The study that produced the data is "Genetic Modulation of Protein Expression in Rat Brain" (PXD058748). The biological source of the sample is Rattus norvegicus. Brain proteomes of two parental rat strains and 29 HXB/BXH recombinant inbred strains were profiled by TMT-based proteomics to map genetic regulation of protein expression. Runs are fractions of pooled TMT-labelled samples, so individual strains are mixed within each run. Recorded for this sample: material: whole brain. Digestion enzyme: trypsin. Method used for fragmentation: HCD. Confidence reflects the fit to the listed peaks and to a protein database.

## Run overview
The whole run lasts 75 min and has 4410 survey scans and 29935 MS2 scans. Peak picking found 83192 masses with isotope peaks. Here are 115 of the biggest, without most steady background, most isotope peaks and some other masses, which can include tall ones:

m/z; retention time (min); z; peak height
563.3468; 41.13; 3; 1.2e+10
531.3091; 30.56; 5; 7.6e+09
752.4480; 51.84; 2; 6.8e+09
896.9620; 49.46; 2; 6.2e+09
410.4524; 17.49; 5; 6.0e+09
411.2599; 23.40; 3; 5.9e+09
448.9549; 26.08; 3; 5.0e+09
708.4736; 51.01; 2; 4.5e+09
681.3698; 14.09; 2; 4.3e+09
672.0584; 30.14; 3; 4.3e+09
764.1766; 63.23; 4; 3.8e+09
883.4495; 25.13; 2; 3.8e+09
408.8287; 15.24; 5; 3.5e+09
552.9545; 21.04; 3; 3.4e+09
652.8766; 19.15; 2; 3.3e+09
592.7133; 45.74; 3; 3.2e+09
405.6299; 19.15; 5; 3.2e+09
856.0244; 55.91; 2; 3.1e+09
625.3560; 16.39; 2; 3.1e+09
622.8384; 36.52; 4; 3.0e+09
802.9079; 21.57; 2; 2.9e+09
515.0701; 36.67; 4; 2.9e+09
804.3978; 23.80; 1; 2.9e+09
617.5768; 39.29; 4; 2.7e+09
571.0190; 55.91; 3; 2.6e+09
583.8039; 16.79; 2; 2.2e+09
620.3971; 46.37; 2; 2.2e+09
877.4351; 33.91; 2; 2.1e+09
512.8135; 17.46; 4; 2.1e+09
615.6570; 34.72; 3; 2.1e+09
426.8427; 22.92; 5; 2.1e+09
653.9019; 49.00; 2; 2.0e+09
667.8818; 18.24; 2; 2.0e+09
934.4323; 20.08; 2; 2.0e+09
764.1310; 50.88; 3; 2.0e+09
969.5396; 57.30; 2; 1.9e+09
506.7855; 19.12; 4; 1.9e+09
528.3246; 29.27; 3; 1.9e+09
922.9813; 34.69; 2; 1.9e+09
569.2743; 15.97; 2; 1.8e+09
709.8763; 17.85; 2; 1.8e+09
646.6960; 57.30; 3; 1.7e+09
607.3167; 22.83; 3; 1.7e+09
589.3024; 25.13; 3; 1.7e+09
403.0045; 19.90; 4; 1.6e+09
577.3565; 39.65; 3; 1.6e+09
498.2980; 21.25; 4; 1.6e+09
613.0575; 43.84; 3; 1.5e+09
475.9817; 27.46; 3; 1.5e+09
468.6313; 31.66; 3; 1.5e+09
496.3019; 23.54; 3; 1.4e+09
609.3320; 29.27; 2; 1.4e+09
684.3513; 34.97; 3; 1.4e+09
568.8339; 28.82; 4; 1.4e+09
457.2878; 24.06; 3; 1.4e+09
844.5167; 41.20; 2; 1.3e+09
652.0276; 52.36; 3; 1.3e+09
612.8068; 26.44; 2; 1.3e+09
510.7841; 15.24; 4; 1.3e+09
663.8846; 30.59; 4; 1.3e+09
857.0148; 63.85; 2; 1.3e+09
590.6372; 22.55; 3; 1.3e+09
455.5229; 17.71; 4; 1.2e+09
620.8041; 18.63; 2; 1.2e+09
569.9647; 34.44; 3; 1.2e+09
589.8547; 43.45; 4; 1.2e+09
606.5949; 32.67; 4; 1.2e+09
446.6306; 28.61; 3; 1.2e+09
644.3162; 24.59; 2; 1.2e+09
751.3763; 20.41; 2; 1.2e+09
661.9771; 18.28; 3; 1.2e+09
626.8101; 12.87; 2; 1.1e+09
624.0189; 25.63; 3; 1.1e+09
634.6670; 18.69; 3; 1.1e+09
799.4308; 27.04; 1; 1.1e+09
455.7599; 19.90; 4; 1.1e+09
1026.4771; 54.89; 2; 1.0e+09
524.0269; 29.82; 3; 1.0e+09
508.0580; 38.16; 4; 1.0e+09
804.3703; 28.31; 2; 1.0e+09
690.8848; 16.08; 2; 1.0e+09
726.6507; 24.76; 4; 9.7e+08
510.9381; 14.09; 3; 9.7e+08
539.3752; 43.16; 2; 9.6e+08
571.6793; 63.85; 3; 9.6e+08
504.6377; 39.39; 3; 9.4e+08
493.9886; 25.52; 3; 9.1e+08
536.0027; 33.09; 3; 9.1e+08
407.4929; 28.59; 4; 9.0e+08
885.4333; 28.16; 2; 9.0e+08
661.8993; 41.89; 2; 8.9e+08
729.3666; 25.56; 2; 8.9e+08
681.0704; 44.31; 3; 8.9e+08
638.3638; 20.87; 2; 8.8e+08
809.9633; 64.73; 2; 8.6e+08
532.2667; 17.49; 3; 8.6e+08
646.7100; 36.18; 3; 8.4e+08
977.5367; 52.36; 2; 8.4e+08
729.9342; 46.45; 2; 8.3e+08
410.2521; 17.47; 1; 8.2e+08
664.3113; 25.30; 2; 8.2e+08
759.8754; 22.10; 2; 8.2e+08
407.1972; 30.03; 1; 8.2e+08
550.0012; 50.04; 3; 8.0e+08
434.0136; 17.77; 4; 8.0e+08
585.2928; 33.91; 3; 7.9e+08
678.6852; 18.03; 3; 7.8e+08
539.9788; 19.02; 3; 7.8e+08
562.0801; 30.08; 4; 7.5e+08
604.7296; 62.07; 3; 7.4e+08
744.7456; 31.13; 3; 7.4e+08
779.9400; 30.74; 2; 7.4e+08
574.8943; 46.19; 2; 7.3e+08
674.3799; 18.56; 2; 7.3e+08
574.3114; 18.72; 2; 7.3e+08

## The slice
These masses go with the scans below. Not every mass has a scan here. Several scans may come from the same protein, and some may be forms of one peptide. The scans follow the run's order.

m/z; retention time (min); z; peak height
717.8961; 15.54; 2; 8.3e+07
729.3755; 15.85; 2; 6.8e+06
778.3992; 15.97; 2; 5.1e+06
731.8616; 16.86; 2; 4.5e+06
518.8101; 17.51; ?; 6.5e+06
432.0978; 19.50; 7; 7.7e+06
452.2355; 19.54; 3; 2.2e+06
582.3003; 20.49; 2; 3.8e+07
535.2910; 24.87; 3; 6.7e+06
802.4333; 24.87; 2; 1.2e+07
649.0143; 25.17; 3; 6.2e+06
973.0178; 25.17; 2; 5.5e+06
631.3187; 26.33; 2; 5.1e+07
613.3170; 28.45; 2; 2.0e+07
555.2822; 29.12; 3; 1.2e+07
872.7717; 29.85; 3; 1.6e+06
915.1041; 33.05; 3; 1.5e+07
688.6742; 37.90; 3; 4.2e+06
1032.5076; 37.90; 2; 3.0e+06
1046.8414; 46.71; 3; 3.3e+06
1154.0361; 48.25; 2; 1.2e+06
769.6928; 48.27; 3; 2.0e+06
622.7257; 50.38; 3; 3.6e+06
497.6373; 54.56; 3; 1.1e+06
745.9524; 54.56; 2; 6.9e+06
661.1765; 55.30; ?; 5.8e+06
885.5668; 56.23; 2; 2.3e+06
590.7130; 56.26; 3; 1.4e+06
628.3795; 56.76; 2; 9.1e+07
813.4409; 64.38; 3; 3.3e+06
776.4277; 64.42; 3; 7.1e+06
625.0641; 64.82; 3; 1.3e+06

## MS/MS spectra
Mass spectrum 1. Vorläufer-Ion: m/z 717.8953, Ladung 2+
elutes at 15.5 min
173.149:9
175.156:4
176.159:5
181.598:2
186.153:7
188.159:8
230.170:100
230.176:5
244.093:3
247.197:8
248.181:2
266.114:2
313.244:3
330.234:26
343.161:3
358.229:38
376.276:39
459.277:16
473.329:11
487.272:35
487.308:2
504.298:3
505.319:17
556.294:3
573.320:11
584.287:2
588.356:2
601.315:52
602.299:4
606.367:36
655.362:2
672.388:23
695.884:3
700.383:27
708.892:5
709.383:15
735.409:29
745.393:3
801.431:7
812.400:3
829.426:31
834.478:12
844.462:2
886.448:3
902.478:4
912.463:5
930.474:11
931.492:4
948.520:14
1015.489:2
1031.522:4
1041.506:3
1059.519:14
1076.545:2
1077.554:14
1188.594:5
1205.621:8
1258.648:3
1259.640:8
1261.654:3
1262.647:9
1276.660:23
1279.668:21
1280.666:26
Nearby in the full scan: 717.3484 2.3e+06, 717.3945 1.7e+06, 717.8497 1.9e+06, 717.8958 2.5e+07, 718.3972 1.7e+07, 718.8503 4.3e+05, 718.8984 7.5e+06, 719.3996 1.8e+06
Fragment matches:
- 230.170: tag ion
- 601.315: b3
- 376.276: y1
- 358.229: b1
- 606.367: y3
- 487.272: b2
- 829.426: b5
- 735.409: y4
- 700.383: b4
- 330.234: a1
- 672.388: a4
- 505.319: y2
- 459.277: a2
- 709.383: prec-17^2+
- 948.520: y6
- 1077.554: y7
- 1059.519: b7
- 834.478: y5
- 930.474: b6
- 573.320: a3
- 801.431: a5
- 708.892: prec-18^2+
- 912.463: b6-18
- 931.492: y6-17
- 1031.522: a7
- 902.478: a6
- 1041.506: b7-18
- 812.400: b5-17
- 343.161: int ENV
- 244.093: int EN
- 584.287: b3-17
- 487.308: y2-18
- 588.356: y3-18
ID: [TMT6plex]-QENVETEK[TMT6plex] 0.99
Protein: Kinesin heavy chain isoform 5C (Kif5c, P56536)

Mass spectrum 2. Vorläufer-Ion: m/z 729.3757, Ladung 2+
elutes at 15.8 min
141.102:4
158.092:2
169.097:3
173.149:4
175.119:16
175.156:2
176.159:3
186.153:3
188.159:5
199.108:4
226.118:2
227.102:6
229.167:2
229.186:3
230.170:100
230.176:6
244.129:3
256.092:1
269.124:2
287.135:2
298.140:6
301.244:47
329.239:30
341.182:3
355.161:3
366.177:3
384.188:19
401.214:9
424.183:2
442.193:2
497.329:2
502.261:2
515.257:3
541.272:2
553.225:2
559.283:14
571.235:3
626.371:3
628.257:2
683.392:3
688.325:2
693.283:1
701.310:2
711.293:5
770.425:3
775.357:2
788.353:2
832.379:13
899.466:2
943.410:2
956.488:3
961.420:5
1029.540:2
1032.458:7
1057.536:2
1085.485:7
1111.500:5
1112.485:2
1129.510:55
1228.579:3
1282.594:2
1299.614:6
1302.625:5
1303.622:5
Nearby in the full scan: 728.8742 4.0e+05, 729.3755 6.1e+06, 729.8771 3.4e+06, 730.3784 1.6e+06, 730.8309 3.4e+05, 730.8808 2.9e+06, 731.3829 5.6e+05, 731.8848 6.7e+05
Fragment matches:
- 230.170: tag ion
- 1129.510: y11
- 301.244: a1
- 329.239: b1
- 384.188: y3-17
- 175.119: y1
- 559.283: y5
- 832.379: y8
- 401.214: y3
- 1032.458: y10
- 227.102: int PE
- 298.140: int PAE
- 1111.500: y11-18
- 961.420: y9
- 141.102: int PA-28
- 199.108: int TP
- 169.097: int PA
- 355.161: int PAEG
- 626.371: b4
- 956.488: b8
- 571.235: int PAEGSE
- 770.425: b6
- 683.392: b5
- 158.092: y1-17
- 497.329: b3
- 1112.485: y11-17
- 442.193: int PAEGS
- 899.466: b7
- 287.135: y2-17
- 541.272: y5-18
- 775.357: y7
- 1057.536: b9
- 1029.540: a9
- 943.410: y9-18
- 502.261: y4
- 688.325: y6
ID: [TMT6plex]-VPAEGSEGTPER 0.99
Protein: Ectopic P-granules 5 autophagy tethering factor (Epg5, A0A0G2JZ84)

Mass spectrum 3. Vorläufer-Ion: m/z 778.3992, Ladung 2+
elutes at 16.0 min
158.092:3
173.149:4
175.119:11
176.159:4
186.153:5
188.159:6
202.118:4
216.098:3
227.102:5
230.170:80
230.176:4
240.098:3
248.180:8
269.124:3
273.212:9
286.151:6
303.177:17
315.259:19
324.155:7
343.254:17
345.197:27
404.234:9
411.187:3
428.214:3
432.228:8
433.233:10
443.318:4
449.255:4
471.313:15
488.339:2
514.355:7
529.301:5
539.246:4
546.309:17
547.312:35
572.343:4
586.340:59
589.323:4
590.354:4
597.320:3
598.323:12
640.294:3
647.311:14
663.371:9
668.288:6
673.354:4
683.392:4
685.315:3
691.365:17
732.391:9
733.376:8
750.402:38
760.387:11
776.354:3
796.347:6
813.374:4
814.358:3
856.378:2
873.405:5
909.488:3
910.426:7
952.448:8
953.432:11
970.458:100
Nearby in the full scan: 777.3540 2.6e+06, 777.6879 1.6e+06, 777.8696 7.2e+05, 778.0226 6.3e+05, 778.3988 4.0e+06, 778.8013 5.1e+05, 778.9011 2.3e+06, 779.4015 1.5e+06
Fragment matches:
- 970.458: y8
- 230.170: tag ion
- 586.340: b3
- 315.259: a1
- 343.254: b1
- 303.177: y2
- 471.313: b2
- 647.311: y5
- 953.432: y8-17
- 175.119: y1
- 952.448: y8-18
- 324.155: y5^2+
- 668.288: int PPESQE
- 286.151: y2-17
- 873.405: y7
- 227.102: int PE
- 683.392: b4
- 539.246: int PPESQ
- 443.318: a2
- 411.187: int PPES
- 776.354: y6
- 158.092: y1-17
- 216.098: int SQ
- 909.488: b6
- 856.378: y7-17
ID: [TMT6plex]-IQDPPESQEQR 0.99
Protein: Gem-associated protein 7 (rCG_54304, A6J8P8)

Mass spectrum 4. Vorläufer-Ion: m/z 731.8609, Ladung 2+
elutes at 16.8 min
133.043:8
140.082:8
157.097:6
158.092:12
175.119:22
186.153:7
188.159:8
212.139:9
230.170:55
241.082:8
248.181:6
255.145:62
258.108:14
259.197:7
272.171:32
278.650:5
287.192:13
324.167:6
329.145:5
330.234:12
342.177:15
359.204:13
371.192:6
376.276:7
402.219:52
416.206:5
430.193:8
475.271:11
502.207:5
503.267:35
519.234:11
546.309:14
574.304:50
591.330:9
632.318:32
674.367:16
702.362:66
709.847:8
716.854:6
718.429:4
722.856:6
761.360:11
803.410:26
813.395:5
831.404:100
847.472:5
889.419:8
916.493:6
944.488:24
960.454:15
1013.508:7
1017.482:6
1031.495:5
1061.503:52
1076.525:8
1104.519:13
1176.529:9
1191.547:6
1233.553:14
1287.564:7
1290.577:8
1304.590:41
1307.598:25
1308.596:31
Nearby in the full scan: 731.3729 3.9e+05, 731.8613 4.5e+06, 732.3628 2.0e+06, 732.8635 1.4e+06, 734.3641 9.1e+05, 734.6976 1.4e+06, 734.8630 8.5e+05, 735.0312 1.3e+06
Fragment matches:
- 831.404: b6
- 702.362: b5
- 255.145: y2-17
- 230.170: tag ion
- 1061.503: y9
- 402.219: b2
- 574.304: b4
- 503.267: b3
- 632.318: y5
- 272.171: y2
- 803.410: a6
- 944.488: b7
- 175.119: y1
- 674.367: a5
- 342.177: y3-17
- 960.454: y8
- 258.108: int QE
- 546.309: a4
- 287.192: b1
- 359.204: y3
- 1104.519: b8
- 158.092: y1-17
- 519.234: y4
- 475.271: a3
- 761.360: y6
- 1176.529: y10
- 1076.525: a8
- 430.193: int TAQE
- 889.419: y7
- 133.043: imm(C(cam))
- 259.197: a1
- 722.856: prec-18^2+
- 371.192: int QEI
- 1191.547: b9
- 916.493: a7
- 329.145: int AQE
- 502.207: y4-17
- 813.395: b6-18
ID: [TMT6plex]-GDTAQEIC[Carbamidomethyl]SPR 0.99
Protein: Nuclear pore complex protein Nup98-Nup96 (Nup98, P49793)

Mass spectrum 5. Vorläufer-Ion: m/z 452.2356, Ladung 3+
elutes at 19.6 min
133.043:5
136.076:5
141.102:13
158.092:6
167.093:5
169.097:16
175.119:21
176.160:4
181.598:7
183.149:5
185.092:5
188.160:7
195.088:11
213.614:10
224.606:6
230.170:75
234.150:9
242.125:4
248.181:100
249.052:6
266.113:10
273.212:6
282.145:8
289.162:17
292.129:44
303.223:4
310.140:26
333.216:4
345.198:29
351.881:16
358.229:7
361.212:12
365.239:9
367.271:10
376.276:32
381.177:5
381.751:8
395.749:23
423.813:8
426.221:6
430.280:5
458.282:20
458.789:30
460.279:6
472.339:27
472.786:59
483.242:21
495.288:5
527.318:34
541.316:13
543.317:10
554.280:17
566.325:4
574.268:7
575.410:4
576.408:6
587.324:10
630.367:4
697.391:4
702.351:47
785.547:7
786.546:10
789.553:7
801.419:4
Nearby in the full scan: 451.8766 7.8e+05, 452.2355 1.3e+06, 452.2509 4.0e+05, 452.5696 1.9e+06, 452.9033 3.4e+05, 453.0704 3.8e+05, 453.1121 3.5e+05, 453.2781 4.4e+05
Fragment matches:
- 230.170: tag ion
- 702.351: b4
- 345.198: b1
- 175.119: y1
- 483.242: y5
- 458.282: b2
- 554.280: y6
- 289.162: y3
- 587.324: b3
- 213.614: y4^2+
- 426.221: y4
- 158.092: y1-17
- 242.125: y5^2+
- 801.419: b5
ID: [TMT6plex]-DLEDVAGHGGR 0.99
Protein: Cd99 protein (Cd99, B4F7A5)

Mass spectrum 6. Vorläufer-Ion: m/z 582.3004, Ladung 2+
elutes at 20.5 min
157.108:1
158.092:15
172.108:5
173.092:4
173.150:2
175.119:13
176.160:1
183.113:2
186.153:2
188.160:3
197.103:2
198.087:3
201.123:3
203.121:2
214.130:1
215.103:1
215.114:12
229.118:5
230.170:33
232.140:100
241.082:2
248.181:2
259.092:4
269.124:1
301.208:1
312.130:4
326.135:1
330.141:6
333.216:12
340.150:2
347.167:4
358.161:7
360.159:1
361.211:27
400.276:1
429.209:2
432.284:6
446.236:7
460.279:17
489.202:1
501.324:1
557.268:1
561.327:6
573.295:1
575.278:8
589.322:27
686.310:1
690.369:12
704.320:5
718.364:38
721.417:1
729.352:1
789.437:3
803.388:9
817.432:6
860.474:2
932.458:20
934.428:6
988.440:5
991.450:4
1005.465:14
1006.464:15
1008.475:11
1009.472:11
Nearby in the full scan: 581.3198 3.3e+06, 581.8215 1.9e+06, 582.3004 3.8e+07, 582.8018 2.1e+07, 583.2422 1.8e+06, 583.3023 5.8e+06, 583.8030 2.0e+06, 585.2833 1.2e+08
Fragment matches:
- 232.140: y2
- 718.364: b4
- 230.170: tag ion
- 589.322: b3
- 361.211: b1
- 932.458: b6
- 460.279: b2
- 158.092: y1-17
- 175.119: y1
- 333.216: a1
- 690.369: a4
- 215.114: y2-17
- 803.388: y7
- 575.278: y5
- 446.236: y4
- 358.161: int VEE
- 432.284: a2
- 817.432: b5
- 330.141: y3-17
- 561.327: a3
- 704.320: y6
- 229.118: int VE
- 259.092: int EE
- 347.167: y3
- 789.437: a5
- 201.123: int VE-28
- 241.082: int EE-18
- 429.209: y4-17
- 340.150: int VEE-18
- 686.310: y6-18
- 557.268: y5-18
- 215.103: int VD
- 214.130: y2-18
- 573.295: prec-18^2+
- 157.108: y1-18
ID: [TMT6plex]-MVEEVDGR 0.99
Protein: protein-tyrosine-phosphatase (Ptprd, A0ABK0LD14)

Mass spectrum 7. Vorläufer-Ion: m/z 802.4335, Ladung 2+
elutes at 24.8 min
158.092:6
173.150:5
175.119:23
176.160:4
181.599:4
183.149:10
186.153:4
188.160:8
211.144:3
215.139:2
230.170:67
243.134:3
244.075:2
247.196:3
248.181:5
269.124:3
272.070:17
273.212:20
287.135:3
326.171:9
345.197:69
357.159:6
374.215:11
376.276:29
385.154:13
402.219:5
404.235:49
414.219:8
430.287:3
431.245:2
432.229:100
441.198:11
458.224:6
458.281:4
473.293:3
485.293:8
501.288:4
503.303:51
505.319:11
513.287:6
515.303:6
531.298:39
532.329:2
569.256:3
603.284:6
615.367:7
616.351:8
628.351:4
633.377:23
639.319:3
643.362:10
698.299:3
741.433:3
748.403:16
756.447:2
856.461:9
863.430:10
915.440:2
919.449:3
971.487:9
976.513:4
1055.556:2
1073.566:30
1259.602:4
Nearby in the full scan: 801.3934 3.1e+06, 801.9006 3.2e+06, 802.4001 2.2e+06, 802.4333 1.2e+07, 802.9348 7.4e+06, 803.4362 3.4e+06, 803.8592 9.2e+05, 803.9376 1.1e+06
Fragment matches:
- 432.229: b2
- 345.197: b1
- 230.170: tag ion
- 503.303: a3
- 404.235: a2
- 531.298: b3
- 1073.566: y7
- 376.276: y1
- 633.377: y3
- 748.403: y4
- 505.319: y2
- 441.198: int PLDD
- 863.430: y5
- 183.149: int PL-28
- 971.487: b7
- 326.171: int PLD
- 856.461: b6
- 616.351: y3-17
- 414.219: b2-18
- 615.367: y3-18
- 513.287: b3-18
- 628.351: b4
- 976.513: y6
- 569.256: int PLDDQ
- 741.433: b5
- 698.299: int PLDDQE
- 211.144: int PL
- 1055.556: y7-18
ID: [TMT6plex]-DSVPLDDQEK[TMT6plex] 0.99
Protein: GPI-anchor transamidase component PIGS (Pigs, Q5XI31)
Probable co-eluting peptide: [TMT6plex]-DLGQIEDNDQAR [z=2] - y1 175.119, y3 374.215, b2 458.281, b3 515.303, y5 603.284, b4 643.362, b5 756.447

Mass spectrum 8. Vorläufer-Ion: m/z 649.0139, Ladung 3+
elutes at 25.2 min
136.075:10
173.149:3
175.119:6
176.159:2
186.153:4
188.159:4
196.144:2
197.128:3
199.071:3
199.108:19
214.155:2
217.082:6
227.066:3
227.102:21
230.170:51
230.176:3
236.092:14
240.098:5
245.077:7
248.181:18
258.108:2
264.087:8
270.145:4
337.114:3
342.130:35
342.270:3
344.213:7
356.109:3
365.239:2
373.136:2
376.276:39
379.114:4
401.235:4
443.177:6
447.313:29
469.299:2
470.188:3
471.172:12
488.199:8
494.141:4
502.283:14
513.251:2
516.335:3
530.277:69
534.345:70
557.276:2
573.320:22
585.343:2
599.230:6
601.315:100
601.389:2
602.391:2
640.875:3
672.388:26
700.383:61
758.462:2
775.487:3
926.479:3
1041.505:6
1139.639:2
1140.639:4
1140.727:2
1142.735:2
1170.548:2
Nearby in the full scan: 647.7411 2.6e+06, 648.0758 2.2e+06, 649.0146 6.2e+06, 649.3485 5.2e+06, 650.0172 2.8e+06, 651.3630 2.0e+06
Fragment matches:
- 601.315: b4
- 534.345: y3
- 530.277: b3
- 700.383: b5
- 230.170: tag ion
- 376.276: y1
- 342.130: int PED
- 447.313: y2
- 672.388: a5
- 573.320: a4
- 227.102: int PE
- 199.108: int PE-28
- 502.283: a3
- 471.172: int PEDE
- 344.213: b1
- 245.077: int ED
- 599.230: int PEDEQ
- 1041.505: b8
- 217.082: int ED-28
- 240.098: int EQ-18
- 401.235: b2
- 926.479: b7
- 227.066: int ED-18
- 516.335: y3-18
- 197.128: int VP
- 775.487: y5
- 1170.548: b9
- 758.462: y5-17
- 373.136: int DEQ
- 258.108: int EQ
- 513.251: b3-17
ID: [TMT6plex]-NGEAVPEDEQISAK[TMT6plex] 0.99
Protein: Kinesin heavy chain isoform 5C (Kif5c, P56536)

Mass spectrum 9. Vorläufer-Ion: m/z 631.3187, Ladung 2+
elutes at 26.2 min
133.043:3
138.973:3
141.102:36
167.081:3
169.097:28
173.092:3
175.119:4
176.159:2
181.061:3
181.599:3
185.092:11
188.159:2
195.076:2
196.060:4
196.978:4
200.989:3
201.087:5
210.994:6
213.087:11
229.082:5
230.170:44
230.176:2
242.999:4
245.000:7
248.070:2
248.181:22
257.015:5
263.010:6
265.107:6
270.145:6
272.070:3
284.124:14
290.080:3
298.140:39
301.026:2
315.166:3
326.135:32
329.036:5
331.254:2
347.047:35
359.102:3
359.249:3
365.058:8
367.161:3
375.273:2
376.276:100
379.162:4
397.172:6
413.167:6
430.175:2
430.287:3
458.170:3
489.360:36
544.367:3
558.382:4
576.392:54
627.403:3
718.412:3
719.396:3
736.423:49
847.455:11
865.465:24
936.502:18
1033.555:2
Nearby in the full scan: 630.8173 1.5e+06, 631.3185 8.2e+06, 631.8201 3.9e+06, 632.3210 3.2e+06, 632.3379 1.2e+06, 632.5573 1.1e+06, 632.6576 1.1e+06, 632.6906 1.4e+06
Fragment matches:
- 376.276: y1
- 576.392: y3
- 736.423: y4
- 230.170: tag ion
- 298.140: a3
- 489.360: y2
- 141.102: int PA-28
- 326.135: b3
- 169.097: int PA
- 865.465: y5
- 936.502: y6
- 284.124: int DPA
- 213.087: int DP
- 847.455: y5-18
- 185.092: int DP-28
- 413.167: int DPAE
- 397.172: b4
- 229.082: b2
- 201.087: a2
- 379.162: b4-18
- 558.382: y3-18
- 458.170: int PAEC[Carbamidomethyl]
- 272.070: int EC[Carbamidomethyl]-18
- 290.080: int EC[Carbamidomethyl]
- 718.412: y4-18
- 719.396: y4-17
- 133.043: imm(C(cam))
- 359.249: y1-17
- 1033.555: y7
- 248.070: int C[Carbamidomethyl]S
ID: [Acetyl]-ADPAEC[Carbamidomethyl]SIK[TMT6plex] 0.99
Protein: Kinesin heavy chain isoform 5C (Kif5c, P56536)

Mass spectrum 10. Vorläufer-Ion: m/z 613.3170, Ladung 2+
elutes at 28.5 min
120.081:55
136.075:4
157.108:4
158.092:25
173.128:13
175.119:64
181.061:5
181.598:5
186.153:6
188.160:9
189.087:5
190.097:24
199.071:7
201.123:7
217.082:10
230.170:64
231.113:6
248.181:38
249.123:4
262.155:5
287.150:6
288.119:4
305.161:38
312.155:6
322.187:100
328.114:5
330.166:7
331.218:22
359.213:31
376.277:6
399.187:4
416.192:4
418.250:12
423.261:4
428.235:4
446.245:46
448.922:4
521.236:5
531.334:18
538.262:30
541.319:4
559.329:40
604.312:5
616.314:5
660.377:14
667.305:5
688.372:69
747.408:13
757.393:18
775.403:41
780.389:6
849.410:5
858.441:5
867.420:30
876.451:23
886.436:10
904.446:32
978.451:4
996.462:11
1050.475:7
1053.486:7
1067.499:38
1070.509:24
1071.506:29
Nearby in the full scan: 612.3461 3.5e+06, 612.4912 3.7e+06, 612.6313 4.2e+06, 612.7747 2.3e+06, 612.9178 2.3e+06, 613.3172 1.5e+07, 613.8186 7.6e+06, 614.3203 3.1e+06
Fragment matches:
- 322.187: y2
- 688.372: b4
- 175.119: y1
- 230.170: tag ion
- 120.081: imm(F)
- 446.245: b2
- 775.403: b5
- 559.329: b3
- 305.161: y2-17
- 904.446: b6
- 359.213: b1
- 867.420: y7
- 538.262: y4
- 158.092: y1-17
- 876.451: a6
- 331.218: a1
- 531.334: a3
- 757.393: b5-18
- 660.377: a4
- 173.128: int SL-28
- 747.408: a5
- 418.250: a2
- 217.082: int ES
- 886.436: b6-18
- 201.123: int SL
- 199.071: int ES-18
- 330.166: int SLE
- 312.155: int SLE-18
- 780.389: y6
- 667.305: y5
- 521.236: y4-17
- 604.312: prec-18^2+
- 849.410: y7-18
- 189.087: int ES-28
- 541.319: b3-18
- 428.235: b2-18
- 157.108: y1-18
ID: [TMT6plex]-ESLESEFR 0.99
Protein: Exocyst complex component 7 (Exoc7, O54922)

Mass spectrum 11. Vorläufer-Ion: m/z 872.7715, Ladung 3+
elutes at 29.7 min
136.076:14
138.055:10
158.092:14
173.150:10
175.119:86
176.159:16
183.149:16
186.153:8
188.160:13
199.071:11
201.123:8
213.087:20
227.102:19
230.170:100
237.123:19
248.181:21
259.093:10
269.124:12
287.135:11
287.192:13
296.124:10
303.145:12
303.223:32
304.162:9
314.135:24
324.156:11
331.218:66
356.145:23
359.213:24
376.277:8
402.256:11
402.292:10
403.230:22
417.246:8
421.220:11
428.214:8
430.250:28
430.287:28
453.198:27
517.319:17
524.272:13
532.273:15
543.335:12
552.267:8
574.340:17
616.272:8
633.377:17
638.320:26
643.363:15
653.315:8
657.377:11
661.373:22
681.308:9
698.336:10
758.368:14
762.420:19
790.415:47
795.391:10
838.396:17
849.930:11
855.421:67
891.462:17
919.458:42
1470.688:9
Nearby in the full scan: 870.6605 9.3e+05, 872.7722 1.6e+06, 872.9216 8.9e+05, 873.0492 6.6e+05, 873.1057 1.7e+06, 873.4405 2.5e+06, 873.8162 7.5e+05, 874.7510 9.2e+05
Fragment matches:
- 230.170: tag ion
- 175.119: y1
- 855.421: y7
- 331.218: b1
- 790.415: b6
- 919.458: b7
- 303.223: a1
- 430.287: b2
- 453.198: int PPEE
- 638.320: y10^2+
- 314.135: int PDT
- 356.145: int EEP
- 661.373: b5
- 403.230: y3
- 213.087: int PD
- 762.420: a6
- 227.102: int EP
- 574.340: b4
- 891.462: a7
- 633.377: a5
- 517.319: b3
- 838.396: y7-17
- 643.363: b5-18
- 532.273: y4
- 136.076: imm(Y)
- 758.368: y6
- 158.092: y1-17
- 524.272: int PLPDT
- 324.156: int PPE
- 421.220: int TYR
- 287.135: y2-17
- 259.093: int EE
- 402.292: a2
- 296.124: int PDT-18
- 304.162: y2
- 1470.688: y12-17
- 681.308: int PPEEVE
- 428.214: y7^2+
- 552.267: int PPEEV
ID: [TMT6plex]-TVSGSEEPLPDTYRPPEEVER 0.99
Protein: Opalin (Opalin, A0ABK0LHC2)

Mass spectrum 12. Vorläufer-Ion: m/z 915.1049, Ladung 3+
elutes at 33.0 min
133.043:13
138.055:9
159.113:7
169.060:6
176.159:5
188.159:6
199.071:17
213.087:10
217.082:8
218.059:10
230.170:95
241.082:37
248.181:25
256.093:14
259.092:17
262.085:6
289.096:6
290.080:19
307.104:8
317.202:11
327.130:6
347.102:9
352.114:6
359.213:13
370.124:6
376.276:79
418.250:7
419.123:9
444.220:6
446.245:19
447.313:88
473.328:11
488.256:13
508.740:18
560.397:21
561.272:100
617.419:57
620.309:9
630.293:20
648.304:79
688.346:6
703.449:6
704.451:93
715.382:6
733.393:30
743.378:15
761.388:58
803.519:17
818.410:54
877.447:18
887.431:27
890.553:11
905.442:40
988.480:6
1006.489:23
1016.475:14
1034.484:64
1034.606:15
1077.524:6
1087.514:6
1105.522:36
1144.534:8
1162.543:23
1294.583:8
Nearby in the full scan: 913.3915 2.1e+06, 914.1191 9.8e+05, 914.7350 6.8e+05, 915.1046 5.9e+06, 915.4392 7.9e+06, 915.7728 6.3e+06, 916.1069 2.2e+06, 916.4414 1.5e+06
Fragment matches:
- 561.272: b3
- 230.170: tag ion
- 704.451: y5
- 447.313: y2
- 648.304: b4
- 376.276: y1
- 1034.484: b8
- 761.388: b5
- 617.419: y4
- 818.410: b6
- 905.442: b7
- 241.082: int EE-18
- 1105.522: b9
- 733.393: a5
- 887.431: b7-18
- 1006.489: a8
- 1162.543: b10
- 560.397: y3
- 630.293: b4-18
- 290.080: int C[Carbamidomethyl]E
- 446.245: b2
- 877.447: a7
- 803.519: y6
- 259.092: int EE
- 199.071: int SE-18
- 1034.606: y9
- 743.378: b5-18
- 1016.475: b8-18
- 133.043: imm(C(cam))
- 890.553: y7
- 317.202: b1
- 218.059: int GC[Carbamidomethyl]
- 347.102: int GC[Carbamidomethyl]E
- 419.123: int C[Carbamidomethyl]EE
- 620.309: a4
- 1144.534: b10-18
- 217.082: int SE
- 418.250: a2
- 289.096: int AGC[Carbamidomethyl]
- 262.085: int C[Carbamidomethyl]E-28
- 1077.524: a9
- 1087.514: b9-18
ID: [TMT6plex]-SEDSLGSEAGC[Carbamidomethyl]EEEGSSVSGLAK[TMT6plex] 0.99
Protein: Clustered mitochondria protein homolog (Cluh, A0A0U1RRV5)

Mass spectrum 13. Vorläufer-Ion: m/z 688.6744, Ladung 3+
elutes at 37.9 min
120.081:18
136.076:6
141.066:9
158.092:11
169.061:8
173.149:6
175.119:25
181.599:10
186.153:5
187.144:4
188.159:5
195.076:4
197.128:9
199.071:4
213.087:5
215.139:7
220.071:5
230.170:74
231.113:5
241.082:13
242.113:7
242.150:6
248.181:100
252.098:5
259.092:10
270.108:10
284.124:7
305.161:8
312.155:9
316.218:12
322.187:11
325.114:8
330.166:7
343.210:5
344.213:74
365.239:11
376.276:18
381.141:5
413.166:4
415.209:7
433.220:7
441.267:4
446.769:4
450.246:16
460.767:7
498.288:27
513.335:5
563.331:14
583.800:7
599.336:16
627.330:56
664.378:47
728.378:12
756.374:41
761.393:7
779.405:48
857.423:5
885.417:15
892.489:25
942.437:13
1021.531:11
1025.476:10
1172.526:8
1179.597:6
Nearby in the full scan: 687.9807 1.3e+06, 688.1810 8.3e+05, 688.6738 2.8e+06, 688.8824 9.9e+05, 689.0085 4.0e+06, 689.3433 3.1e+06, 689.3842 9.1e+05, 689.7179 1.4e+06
Fragment matches:
- 230.170: tag ion
- 344.213: b1
- 627.330: b4
- 779.405: y6
- 664.378: y5
- 756.374: b5
- 498.288: b3
- 892.489: y7
- 175.119: y1
- 120.081: imm(F)
- 599.336: a4
- 450.246: y3
- 885.417: b6
- 563.331: y4
- 241.082: int EE-18
- 942.437: b7
- 728.378: a5
- 316.218: a1
- 158.092: y1-17
- 322.187: y2
- 1021.531: y8
- 1025.476: b8-18
- 259.092: int EE
- 197.128: int TL-18
- 312.155: int IDT-18
- 1172.526: b9
- 305.161: y2-17
- 761.393: y6-18
- 433.220: y3-17
- 330.166: int IDT
- 215.139: int TL
- 284.124: int PGE
- 1179.597: y10
- 242.150: int LQ
- 857.423: a6
- 441.267: b2
- 187.144: int TL-28
- 413.166: int PGEE
ID: [TMT6plex]-NPGEEEGTEIDTLQFR 0.99
Protein: DNA-directed RNA polymerases I and III subunit RPAC1 (Polr1c, A6JIS7)

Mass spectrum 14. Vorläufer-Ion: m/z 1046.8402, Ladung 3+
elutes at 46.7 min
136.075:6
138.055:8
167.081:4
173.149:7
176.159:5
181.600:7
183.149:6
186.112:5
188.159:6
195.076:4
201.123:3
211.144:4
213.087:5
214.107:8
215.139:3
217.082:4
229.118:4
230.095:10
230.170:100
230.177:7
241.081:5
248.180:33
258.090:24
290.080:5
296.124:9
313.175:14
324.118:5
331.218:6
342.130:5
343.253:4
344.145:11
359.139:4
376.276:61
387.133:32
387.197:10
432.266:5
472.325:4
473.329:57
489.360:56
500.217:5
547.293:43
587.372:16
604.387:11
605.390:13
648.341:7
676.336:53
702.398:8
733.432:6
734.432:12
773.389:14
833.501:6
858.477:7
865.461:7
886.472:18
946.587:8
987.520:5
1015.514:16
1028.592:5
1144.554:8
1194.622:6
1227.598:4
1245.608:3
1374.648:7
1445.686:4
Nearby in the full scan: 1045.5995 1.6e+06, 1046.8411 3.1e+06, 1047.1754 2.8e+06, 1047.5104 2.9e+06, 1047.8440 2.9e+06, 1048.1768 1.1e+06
Fragment matches:
- 230.170: tag ion
- 376.276: y1
- 473.329: y2
- 676.336: b4
- 547.293: b3
- 387.133: int PC[Carbamidomethyl]E
- 258.090: int PC[Carbamidomethyl]
- 886.472: b6
- 587.372: y3
- 1015.514: b7
- 773.389: b5
- 230.095: int PC[Carbamidomethyl]-28
- 702.398: y4
- 1144.554: b8
- 858.477: a6
- 1374.648: b10
- 865.461: y5
- 648.341: a4
- 1194.622: y8
- 136.075: imm(Y)
- 183.149: int PI-28
- 331.218: b1
- 500.217: int PC[Carbamidomethyl]EI
- 290.080: int C[Carbamidomethyl]E
- 342.130: int DEP
- 324.118: int DEP-18
- 432.266: b2
- 987.520: a7
- 217.082: int TD
- 1227.598: b9-18
- 1445.686: b11
- 211.144: int PI
- 1245.608: b9
- 201.123: int IS
ID: [TMT6plex]-TTDEPIEETEAPC[Carbamidomethyl]EISELYDNPK[TMT6plex] 0.99
Protein: Opalin (Opalin, A0ABK0LHC2)

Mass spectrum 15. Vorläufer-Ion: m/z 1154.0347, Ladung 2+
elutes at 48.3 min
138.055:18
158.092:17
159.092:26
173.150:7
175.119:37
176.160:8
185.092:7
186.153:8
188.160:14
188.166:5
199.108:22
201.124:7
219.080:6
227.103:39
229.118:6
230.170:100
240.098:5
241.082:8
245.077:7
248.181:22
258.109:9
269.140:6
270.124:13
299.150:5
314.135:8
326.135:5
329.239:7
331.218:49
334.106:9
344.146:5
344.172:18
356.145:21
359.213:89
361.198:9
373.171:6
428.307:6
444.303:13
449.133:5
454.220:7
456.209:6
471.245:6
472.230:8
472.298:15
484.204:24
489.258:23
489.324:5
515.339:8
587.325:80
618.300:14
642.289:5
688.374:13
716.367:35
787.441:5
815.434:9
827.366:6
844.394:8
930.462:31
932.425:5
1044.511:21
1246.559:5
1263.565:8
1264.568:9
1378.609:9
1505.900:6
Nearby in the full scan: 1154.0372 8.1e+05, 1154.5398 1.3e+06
Fragment matches:
- 230.170: tag ion
- 359.213: b1
- 587.325: b3
- 331.218: a1
- 227.103: int PE
- 175.119: y1
- 716.367: b4
- 930.462: b6
- 159.092: imm(W)
- 484.204: int PEEQ
- 489.258: y3
- 199.108: int PE-28
- 356.145: int PEE
- 1044.511: y8
- 344.172: y2-17
- 158.092: y1-17
- 472.298: b2
- 618.300: y4
- 688.374: a4
- 444.303: a2
- 815.434: b5
- 258.109: int EQ
- 1264.568: b9 M+1
- 334.106: int DMS
- 361.198: y2
- 1263.565: b9
- 844.394: y6
- 314.135: int SPE
- 472.230: y3-17
- 245.077: int DE
- 185.092: int SP
- 201.124: int LS
- 827.366: y6-17
- 471.245: y3-18
- 229.118: int ID
- 219.080: int MS
- 326.135: int DEV-18
- 449.133: int DMSD
- 787.441: a5
- 240.098: int EQ-18
- 1246.559: y10
- 344.146: int DEV
ID: [TMT6plex]-EIDEVDMSDLSPEEQWR 0.99
Protein: Ring finger protein 121 (Rnf121, A0A8I6AJW1)

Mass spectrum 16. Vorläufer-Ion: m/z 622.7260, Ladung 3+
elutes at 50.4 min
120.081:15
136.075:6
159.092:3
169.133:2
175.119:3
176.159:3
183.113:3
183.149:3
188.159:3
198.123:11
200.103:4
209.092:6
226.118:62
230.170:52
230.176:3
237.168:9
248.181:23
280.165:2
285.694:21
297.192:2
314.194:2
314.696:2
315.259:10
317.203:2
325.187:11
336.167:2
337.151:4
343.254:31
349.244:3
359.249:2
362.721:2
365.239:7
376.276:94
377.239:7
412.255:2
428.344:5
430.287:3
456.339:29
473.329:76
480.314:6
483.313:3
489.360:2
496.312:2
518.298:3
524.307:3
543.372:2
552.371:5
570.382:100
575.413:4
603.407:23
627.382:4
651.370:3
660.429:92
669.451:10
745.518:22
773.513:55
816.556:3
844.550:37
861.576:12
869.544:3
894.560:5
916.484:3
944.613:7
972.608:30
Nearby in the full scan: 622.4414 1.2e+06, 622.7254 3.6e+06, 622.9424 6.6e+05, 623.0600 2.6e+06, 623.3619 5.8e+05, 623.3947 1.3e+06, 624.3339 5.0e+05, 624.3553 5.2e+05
Fragment matches:
- 570.382: y3
- 376.276: y1
- 660.429: b4
- 473.329: y2
- 226.118: int QP
- 773.513: b5
- 230.170: tag ion
- 844.550: b6
- 343.254: b1
- 972.608: b7
- 456.339: b2
- 603.407: b3
- 745.518: a5
- 285.694: y3^2+
- 120.081: imm(F)
- 325.187: int PQV
- 198.123: int QP-28
- 669.451: y4
- 315.259: a1
- 237.168: y2^2+
- 944.613: a7
- 552.371: y3-18
- 428.344: a2
- 894.560: y6
- 200.103: int AQ
- 575.413: a3
- 816.556: a6
- 359.249: y1-17
ID: [TMT6plex]-LLFGIAQPQVPPK[TMT6plex] 0.99
Protein: GPI-anchor transamidase component PIGS (Pigs, Q5XI31)

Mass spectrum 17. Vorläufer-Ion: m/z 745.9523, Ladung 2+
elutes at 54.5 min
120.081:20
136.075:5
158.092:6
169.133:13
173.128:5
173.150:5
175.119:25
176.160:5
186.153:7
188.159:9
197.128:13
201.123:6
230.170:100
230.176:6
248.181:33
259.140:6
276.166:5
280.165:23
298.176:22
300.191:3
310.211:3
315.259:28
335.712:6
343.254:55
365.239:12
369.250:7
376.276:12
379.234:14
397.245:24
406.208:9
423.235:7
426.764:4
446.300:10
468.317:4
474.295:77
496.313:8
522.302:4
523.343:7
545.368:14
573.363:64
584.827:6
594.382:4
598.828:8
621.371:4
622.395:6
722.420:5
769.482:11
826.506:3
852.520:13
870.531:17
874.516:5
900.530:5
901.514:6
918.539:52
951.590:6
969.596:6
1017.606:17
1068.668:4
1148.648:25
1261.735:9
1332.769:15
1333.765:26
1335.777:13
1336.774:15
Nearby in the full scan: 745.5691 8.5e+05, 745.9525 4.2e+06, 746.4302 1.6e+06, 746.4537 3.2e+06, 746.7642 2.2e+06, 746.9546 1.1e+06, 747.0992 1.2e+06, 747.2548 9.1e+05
Fragment matches:
- 230.170: tag ion
- 474.295: b2
- 573.363: b3
- 343.254: b1
- 918.539: y8
- 315.259: a1
- 1148.648: y10
- 175.119: y1
- 397.245: int VPVT
- 280.165: int PVT-18
- 298.176: int PVT
- 120.081: imm(F)
- 1017.606: y9
- 870.531: b6
- 545.368: a3
- 852.520: b6-18
- 197.128: int VP
- 169.133: int VP-28
- 769.482: b5
- 446.300: a2
- 406.208: y3-17
- 496.313: int PVTVV
- 423.235: y3
- 259.140: y2-17
- 969.596: b7
- 158.092: y1-17
- 901.514: y8-17
- 951.590: b7-18
- 201.123: int VT
- 276.166: y2
- 722.420: y6
- 173.128: int VT-28
- 900.530: y8-18
- 1068.668: b8
- 522.302: y4
- 621.371: y5
- 300.191: int VTV
ID: [TMT6plex]-LMVPVTVVFTR 0.99
Protein: GPI-anchor transamidase component PIGS (Pigs, Q5XI31)

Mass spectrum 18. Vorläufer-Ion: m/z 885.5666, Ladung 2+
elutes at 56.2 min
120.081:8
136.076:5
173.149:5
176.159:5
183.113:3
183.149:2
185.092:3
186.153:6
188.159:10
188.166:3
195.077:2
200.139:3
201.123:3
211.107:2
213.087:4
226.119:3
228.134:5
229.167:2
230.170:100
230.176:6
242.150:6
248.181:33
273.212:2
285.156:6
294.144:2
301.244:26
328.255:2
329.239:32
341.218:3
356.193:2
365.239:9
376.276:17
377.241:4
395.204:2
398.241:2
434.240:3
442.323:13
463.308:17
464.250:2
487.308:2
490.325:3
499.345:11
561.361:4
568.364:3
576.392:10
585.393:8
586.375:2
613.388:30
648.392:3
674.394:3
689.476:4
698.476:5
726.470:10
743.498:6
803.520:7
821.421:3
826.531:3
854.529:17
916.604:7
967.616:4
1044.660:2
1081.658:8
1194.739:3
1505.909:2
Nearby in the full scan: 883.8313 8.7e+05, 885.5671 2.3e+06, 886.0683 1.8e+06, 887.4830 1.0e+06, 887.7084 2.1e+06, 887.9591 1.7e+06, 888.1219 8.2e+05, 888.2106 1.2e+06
Fragment matches:
- 230.170: tag ion
- 329.239: b1
- 613.388: b4
- 301.244: a1
- 376.276: y1
- 463.308: y2
- 854.529: b6
- 442.323: b2
- 499.345: b3
- 726.470: b5
- 576.392: y3
- 585.393: a4
- 1081.658: b8
- 916.604: y6
- 803.520: y5
- 242.150: int LQ
- 285.156: int LGN
- 698.476: a5
- 228.134: int NL
- 967.616: b7
- 689.476: y4
- 201.123: int LS
- 1194.739: b9
- 341.218: int LNL
- 183.113: int LS-18
- 826.531: a6
- 200.139: int NL-28
- 398.241: int LGNL
- 1044.660: y7
- 356.193: int NLQ
ID: [TMT6plex]-VLGNLQLNLLSK[TMT6plex] 0.99
Protein: Exocyst complex component 7 (Exoc7, O54922)

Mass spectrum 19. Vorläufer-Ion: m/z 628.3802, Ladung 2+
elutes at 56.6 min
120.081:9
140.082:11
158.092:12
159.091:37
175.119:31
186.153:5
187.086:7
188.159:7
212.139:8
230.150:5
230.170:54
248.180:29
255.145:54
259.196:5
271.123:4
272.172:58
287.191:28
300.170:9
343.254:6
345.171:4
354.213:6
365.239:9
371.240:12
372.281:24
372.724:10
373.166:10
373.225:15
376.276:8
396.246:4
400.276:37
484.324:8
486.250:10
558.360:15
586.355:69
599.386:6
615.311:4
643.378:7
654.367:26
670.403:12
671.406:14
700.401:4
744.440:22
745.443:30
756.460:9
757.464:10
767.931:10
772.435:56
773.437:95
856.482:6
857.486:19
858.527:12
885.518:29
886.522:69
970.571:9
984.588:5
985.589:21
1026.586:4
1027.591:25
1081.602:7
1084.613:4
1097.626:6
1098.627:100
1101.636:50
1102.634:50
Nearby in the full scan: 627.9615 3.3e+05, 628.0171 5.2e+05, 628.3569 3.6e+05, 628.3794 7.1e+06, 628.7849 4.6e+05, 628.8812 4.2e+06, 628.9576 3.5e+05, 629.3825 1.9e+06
Fragment matches:
- 586.355: b3
- 272.172: y2
- 772.435: b4
- 230.170: tag ion
- 255.145: y2-17
- 400.276: b2
- 159.091: imm(W)
- 175.119: y1
- 885.518: b5
- 287.191: b1
- 372.281: a2
- 744.440: a4
- 558.360: a3
- 670.403: y5
- 371.240: y3
- 158.092: y1-17
- 486.250: int LWW
- 484.324: y4
- 354.213: y3-17
- 856.482: y6
- 259.196: a1
- 984.588: b6
ID: [TMT6plex]-GLWWLVPR 0.99
Protein: Opalin (Opalin, A0ABK0LHC2)

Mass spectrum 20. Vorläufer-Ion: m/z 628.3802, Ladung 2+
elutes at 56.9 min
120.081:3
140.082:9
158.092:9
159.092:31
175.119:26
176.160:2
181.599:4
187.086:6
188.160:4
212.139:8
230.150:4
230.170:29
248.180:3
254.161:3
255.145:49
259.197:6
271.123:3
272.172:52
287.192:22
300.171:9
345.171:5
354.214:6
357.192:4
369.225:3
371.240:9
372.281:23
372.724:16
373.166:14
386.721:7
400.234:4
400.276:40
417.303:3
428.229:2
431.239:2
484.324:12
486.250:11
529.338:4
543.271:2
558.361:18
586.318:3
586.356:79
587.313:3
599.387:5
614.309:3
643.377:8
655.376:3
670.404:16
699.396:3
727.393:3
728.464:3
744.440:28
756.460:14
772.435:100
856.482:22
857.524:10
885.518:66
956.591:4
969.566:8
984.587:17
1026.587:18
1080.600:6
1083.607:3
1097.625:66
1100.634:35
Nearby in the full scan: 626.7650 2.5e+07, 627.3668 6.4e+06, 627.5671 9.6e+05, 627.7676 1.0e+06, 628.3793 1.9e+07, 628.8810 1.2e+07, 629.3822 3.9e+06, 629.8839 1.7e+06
The same precursor as scan 19 and at about the same time. Recurring here: that scan's b5, b6, y1, y2, y3, y4, y5 and y6.
Fragment matches:
- 772.435: b4
- 586.356: b3
- 885.518: b5
- 272.172: y2
- 255.145: y2-17
- 400.276: b2
- 159.092: imm(W)
- 230.170: tag ion
- 744.440: a4
- 175.119: y1
- 372.281: a2
- 856.482: y6
- 287.192: b1
- 558.361: a3
- 984.587: b6
- 670.404: y5
- 373.166: int WW
- 484.324: y4
- 486.250: int LWW
- 857.524: a5
- 300.171: int LW
- 371.240: y3
- 158.092: y1-17
- 969.566: y7
- 354.214: y3-17
- 259.197: a1
- 345.171: int WW-28
- 956.591: a6
- 254.161: y2-18
ID: [TMT6plex]-GLWWLVPR 0.99
Protein: Opalin (Opalin, A0ABK0LHC2)

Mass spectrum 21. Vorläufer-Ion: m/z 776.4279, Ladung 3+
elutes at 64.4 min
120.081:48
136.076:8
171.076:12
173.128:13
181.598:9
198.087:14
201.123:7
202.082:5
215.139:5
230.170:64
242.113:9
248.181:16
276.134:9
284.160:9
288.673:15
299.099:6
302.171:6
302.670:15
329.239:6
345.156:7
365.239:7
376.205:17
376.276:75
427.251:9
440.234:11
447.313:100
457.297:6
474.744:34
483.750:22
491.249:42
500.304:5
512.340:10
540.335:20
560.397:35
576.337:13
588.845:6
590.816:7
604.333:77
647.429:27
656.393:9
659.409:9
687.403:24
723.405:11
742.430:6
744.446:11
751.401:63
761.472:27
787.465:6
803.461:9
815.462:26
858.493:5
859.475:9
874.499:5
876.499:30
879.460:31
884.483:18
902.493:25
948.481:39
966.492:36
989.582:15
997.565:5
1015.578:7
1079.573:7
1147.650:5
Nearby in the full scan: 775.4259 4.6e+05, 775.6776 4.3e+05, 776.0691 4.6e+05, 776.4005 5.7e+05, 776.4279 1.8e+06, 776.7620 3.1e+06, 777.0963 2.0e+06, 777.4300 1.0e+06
Fragment matches:
- 447.313: y2
- 604.333: b3
- 376.276: y1
- 230.170: tag ion
- 751.401: b4
- 120.081: imm(F)
- 491.249: b2
- 948.481: b6-18
- 966.492: b6
- 560.397: y3
- 879.460: b5
- 876.499: y6
- 647.429: y4
- 761.472: y5
- 815.462: b5-64
- 902.493: b6-64
- 687.403: b4-64
- 540.335: b3-64
- 989.582: y7
- 173.128: int SI-28
- 576.337: a3
- 723.405: a4
- 744.446: y5-17
- 427.251: b2-64
- 284.160: int SIT-18
- 276.134: int FQ
- 859.475: y6-17
- 201.123: int SI
- 1079.573: b7
- 1015.578: b7-64
- 302.171: int SIT
- 215.139: int IT
- 1147.650: y9
- 858.493: y6-18
- 202.082: int NS
ID: [TMT6plex]-M[Oxidation]NLFQSITSALDNSLAK[TMT6plex] 0.99
Protein: 2-oxoisovalerate dehydrogenase subunit beta, mitochondrial (Bckdhb, P35738)

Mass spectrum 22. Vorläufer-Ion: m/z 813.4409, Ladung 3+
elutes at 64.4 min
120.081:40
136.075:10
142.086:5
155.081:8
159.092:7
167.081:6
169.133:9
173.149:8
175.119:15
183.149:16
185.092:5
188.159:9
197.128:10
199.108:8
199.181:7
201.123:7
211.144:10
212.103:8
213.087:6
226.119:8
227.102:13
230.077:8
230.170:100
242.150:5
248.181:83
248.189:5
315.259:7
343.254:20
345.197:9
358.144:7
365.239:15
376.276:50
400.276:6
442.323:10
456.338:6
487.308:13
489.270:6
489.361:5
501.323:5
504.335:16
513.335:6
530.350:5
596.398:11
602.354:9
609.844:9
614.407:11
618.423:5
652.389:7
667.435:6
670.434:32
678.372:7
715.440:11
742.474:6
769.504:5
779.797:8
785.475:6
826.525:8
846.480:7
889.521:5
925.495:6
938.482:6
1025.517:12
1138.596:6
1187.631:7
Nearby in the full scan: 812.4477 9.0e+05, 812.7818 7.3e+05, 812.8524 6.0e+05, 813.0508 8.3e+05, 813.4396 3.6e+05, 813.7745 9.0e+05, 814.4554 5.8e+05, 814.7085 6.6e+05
Fragment matches:
- 230.170: tag ion
- 120.081: imm(F)
- 670.434: b4
- 343.254: b1
- 175.119: y1
- 1025.517: y10
- 442.323: b2
- 826.525: b6
- 315.259: a1
- 1187.631: b10
- 1138.596: y11
- 938.482: y9
- 769.504: b5
ID: [TMT6plex]-IVLDVGC[Carbamidomethyl]GSGILSFFAAQAGAR 0.90
Protein: Histone-arginine methyltransferase CARM1 (Carm1, Q4AE70)

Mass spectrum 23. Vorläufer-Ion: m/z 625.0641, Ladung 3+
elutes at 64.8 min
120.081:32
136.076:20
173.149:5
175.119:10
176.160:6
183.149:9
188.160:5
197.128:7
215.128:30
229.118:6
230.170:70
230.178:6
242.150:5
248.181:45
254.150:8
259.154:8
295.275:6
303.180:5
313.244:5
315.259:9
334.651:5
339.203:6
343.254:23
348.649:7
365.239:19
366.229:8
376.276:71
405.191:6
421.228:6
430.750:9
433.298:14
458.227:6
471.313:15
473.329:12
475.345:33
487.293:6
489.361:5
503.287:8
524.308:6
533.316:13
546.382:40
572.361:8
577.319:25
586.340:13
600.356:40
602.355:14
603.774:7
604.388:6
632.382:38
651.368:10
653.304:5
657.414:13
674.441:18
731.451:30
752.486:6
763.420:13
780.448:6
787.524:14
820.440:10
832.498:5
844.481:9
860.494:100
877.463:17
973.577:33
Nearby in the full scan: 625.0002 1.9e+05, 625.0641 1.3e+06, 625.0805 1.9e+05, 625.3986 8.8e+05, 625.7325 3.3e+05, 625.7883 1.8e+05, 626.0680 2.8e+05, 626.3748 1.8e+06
Fragment matches:
- 860.494: b6
- 376.276: y1
- 230.170: tag ion
- 546.382: y3
- 632.382: b4
- 475.345: y2
- 973.577: b7
- 731.451: b5
- 674.441: y4
- 787.524: y5
- 657.414: y4-17
- 533.316: b3
- 604.388: a4
- 832.498: a6
ID: [TMT6plex]-TTTVVEIILQAVK[TMT6plex] 0.99
Protein: DNA-binding protein SMUBP-2 (Ighmbp2, Q9EQN5)

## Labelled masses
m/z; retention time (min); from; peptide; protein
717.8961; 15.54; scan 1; [TMT6plex]-QENVETEK[TMT6plex]; Kif5c
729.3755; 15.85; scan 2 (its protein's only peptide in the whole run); [TMT6plex]-VPAEGSEGTPER; Epg5 (rests on one peptide)
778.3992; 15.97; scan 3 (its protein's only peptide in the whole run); [TMT6plex]-IQDPPESQEQR; Gem-associated protein 7 (A6J8P8) (rests on one peptide)
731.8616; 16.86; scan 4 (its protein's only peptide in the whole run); [TMT6plex]-GDTAQEIC[Carbamidomethyl]SPR; Nup98 (rests on one peptide)
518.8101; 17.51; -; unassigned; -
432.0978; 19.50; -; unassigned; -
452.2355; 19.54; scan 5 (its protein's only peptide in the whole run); [TMT6plex]-DLEDVAGHGGR; Cd99 (rests on one peptide)
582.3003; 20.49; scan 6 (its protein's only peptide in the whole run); [TMT6plex]-MVEEVDGR; Ptprd (rests on one peptide)
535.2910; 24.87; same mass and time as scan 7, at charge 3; [TMT6plex]-DSVPLDDQEK[TMT6plex]; Pigs
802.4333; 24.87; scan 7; [TMT6plex]-DSVPLDDQEK[TMT6plex]; Pigs
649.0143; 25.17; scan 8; [TMT6plex]-NGEAVPEDEQISAK[TMT6plex]; Kif5c
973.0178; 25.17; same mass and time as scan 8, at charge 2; [TMT6plex]-NGEAVPEDEQISAK[TMT6plex]; Kif5c
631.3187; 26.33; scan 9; [Acetyl]-ADPAEC[Carbamidomethyl]SIK[TMT6plex]; Kif5c
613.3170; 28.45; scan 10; [TMT6plex]-ESLESEFR; Exoc7
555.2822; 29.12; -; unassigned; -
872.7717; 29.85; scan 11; [TMT6plex]-TVSGSEEPLPDTYRPPEEVER; Opalin
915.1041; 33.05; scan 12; [TMT6plex]-SEDSLGSEAGC[Carbamidomethyl]EEEGSSVSGLAK[TMT6plex]; Cluh
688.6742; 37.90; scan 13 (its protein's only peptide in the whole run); [TMT6plex]-NPGEEEGTEIDTLQFR; Polr1c (rests on one peptide)
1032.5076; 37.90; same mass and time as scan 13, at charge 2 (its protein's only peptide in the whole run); [TMT6plex]-NPGEEEGTEIDTLQFR; Polr1c (rests on one peptide)
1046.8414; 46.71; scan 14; [TMT6plex]-TTDEPIEETEAPC[Carbamidomethyl]EISELYDNPK[TMT6plex]; Opalin
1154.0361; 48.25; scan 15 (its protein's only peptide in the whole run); [TMT6plex]-EIDEVDMSDLSPEEQWR; Rnf121 (rests on one peptide)
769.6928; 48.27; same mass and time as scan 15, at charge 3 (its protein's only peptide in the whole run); [TMT6plex]-EIDEVDMSDLSPEEQWR; Rnf121 (rests on one peptide)
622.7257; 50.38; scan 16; [TMT6plex]-LLFGIAQPQVPPK[TMT6plex]; Pigs
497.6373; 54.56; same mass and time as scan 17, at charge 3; [TMT6plex]-LMVPVTVVFTR; Pigs
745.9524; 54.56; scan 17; [TMT6plex]-LMVPVTVVFTR; Pigs
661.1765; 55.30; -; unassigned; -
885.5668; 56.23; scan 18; [TMT6plex]-VLGNLQLNLLSK[TMT6plex]; Exoc7
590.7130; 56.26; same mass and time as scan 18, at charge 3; [TMT6plex]-VLGNLQLNLLSK[TMT6plex]; Exoc7
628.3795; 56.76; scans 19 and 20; [TMT6plex]-GLWWLVPR; Opalin
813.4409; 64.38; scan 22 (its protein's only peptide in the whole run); [TMT6plex]-IVLDVGC[Carbamidomethyl]GSGILSFFAAQAGAR; Carm1 (rests on one peptide)
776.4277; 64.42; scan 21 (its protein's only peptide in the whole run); [TMT6plex]-M[Oxidation]NLFQSITSALDNSLAK[TMT6plex]; Bckdhb (rests on one peptide)
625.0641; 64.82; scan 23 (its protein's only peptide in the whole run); [TMT6plex]-TTTVVEIILQAVK[TMT6plex]; Ighmbp2 (rests on one peptide)

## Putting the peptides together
- Scans 1, 8 and 9: 3 peptides of Kinesin heavy chain isoform 5C (Kif5c, P56536). These scans cover residues 2-10, 215-222 and 372-385 of its 955 residues.
- Scans 7, 16 and 17: 3 peptides of GPI-anchor transamidase component PIGS (Pigs, Q5XI31). These scans cover residues 61-81 and 395-407 of its 555 residues.
- Scans 10 and 18: 2 peptides of Exocyst complex component 7 (Exoc7, O54922). These scans cover residues 148-155 and 470-481 of its 653 residues.
- Scans 11, 14, 19 and 20: 3 peptides of Opalin (Opalin, A0ABK0LHC2). These scans cover residues 107-129, 156-176 and 179-186 of its 190 residues.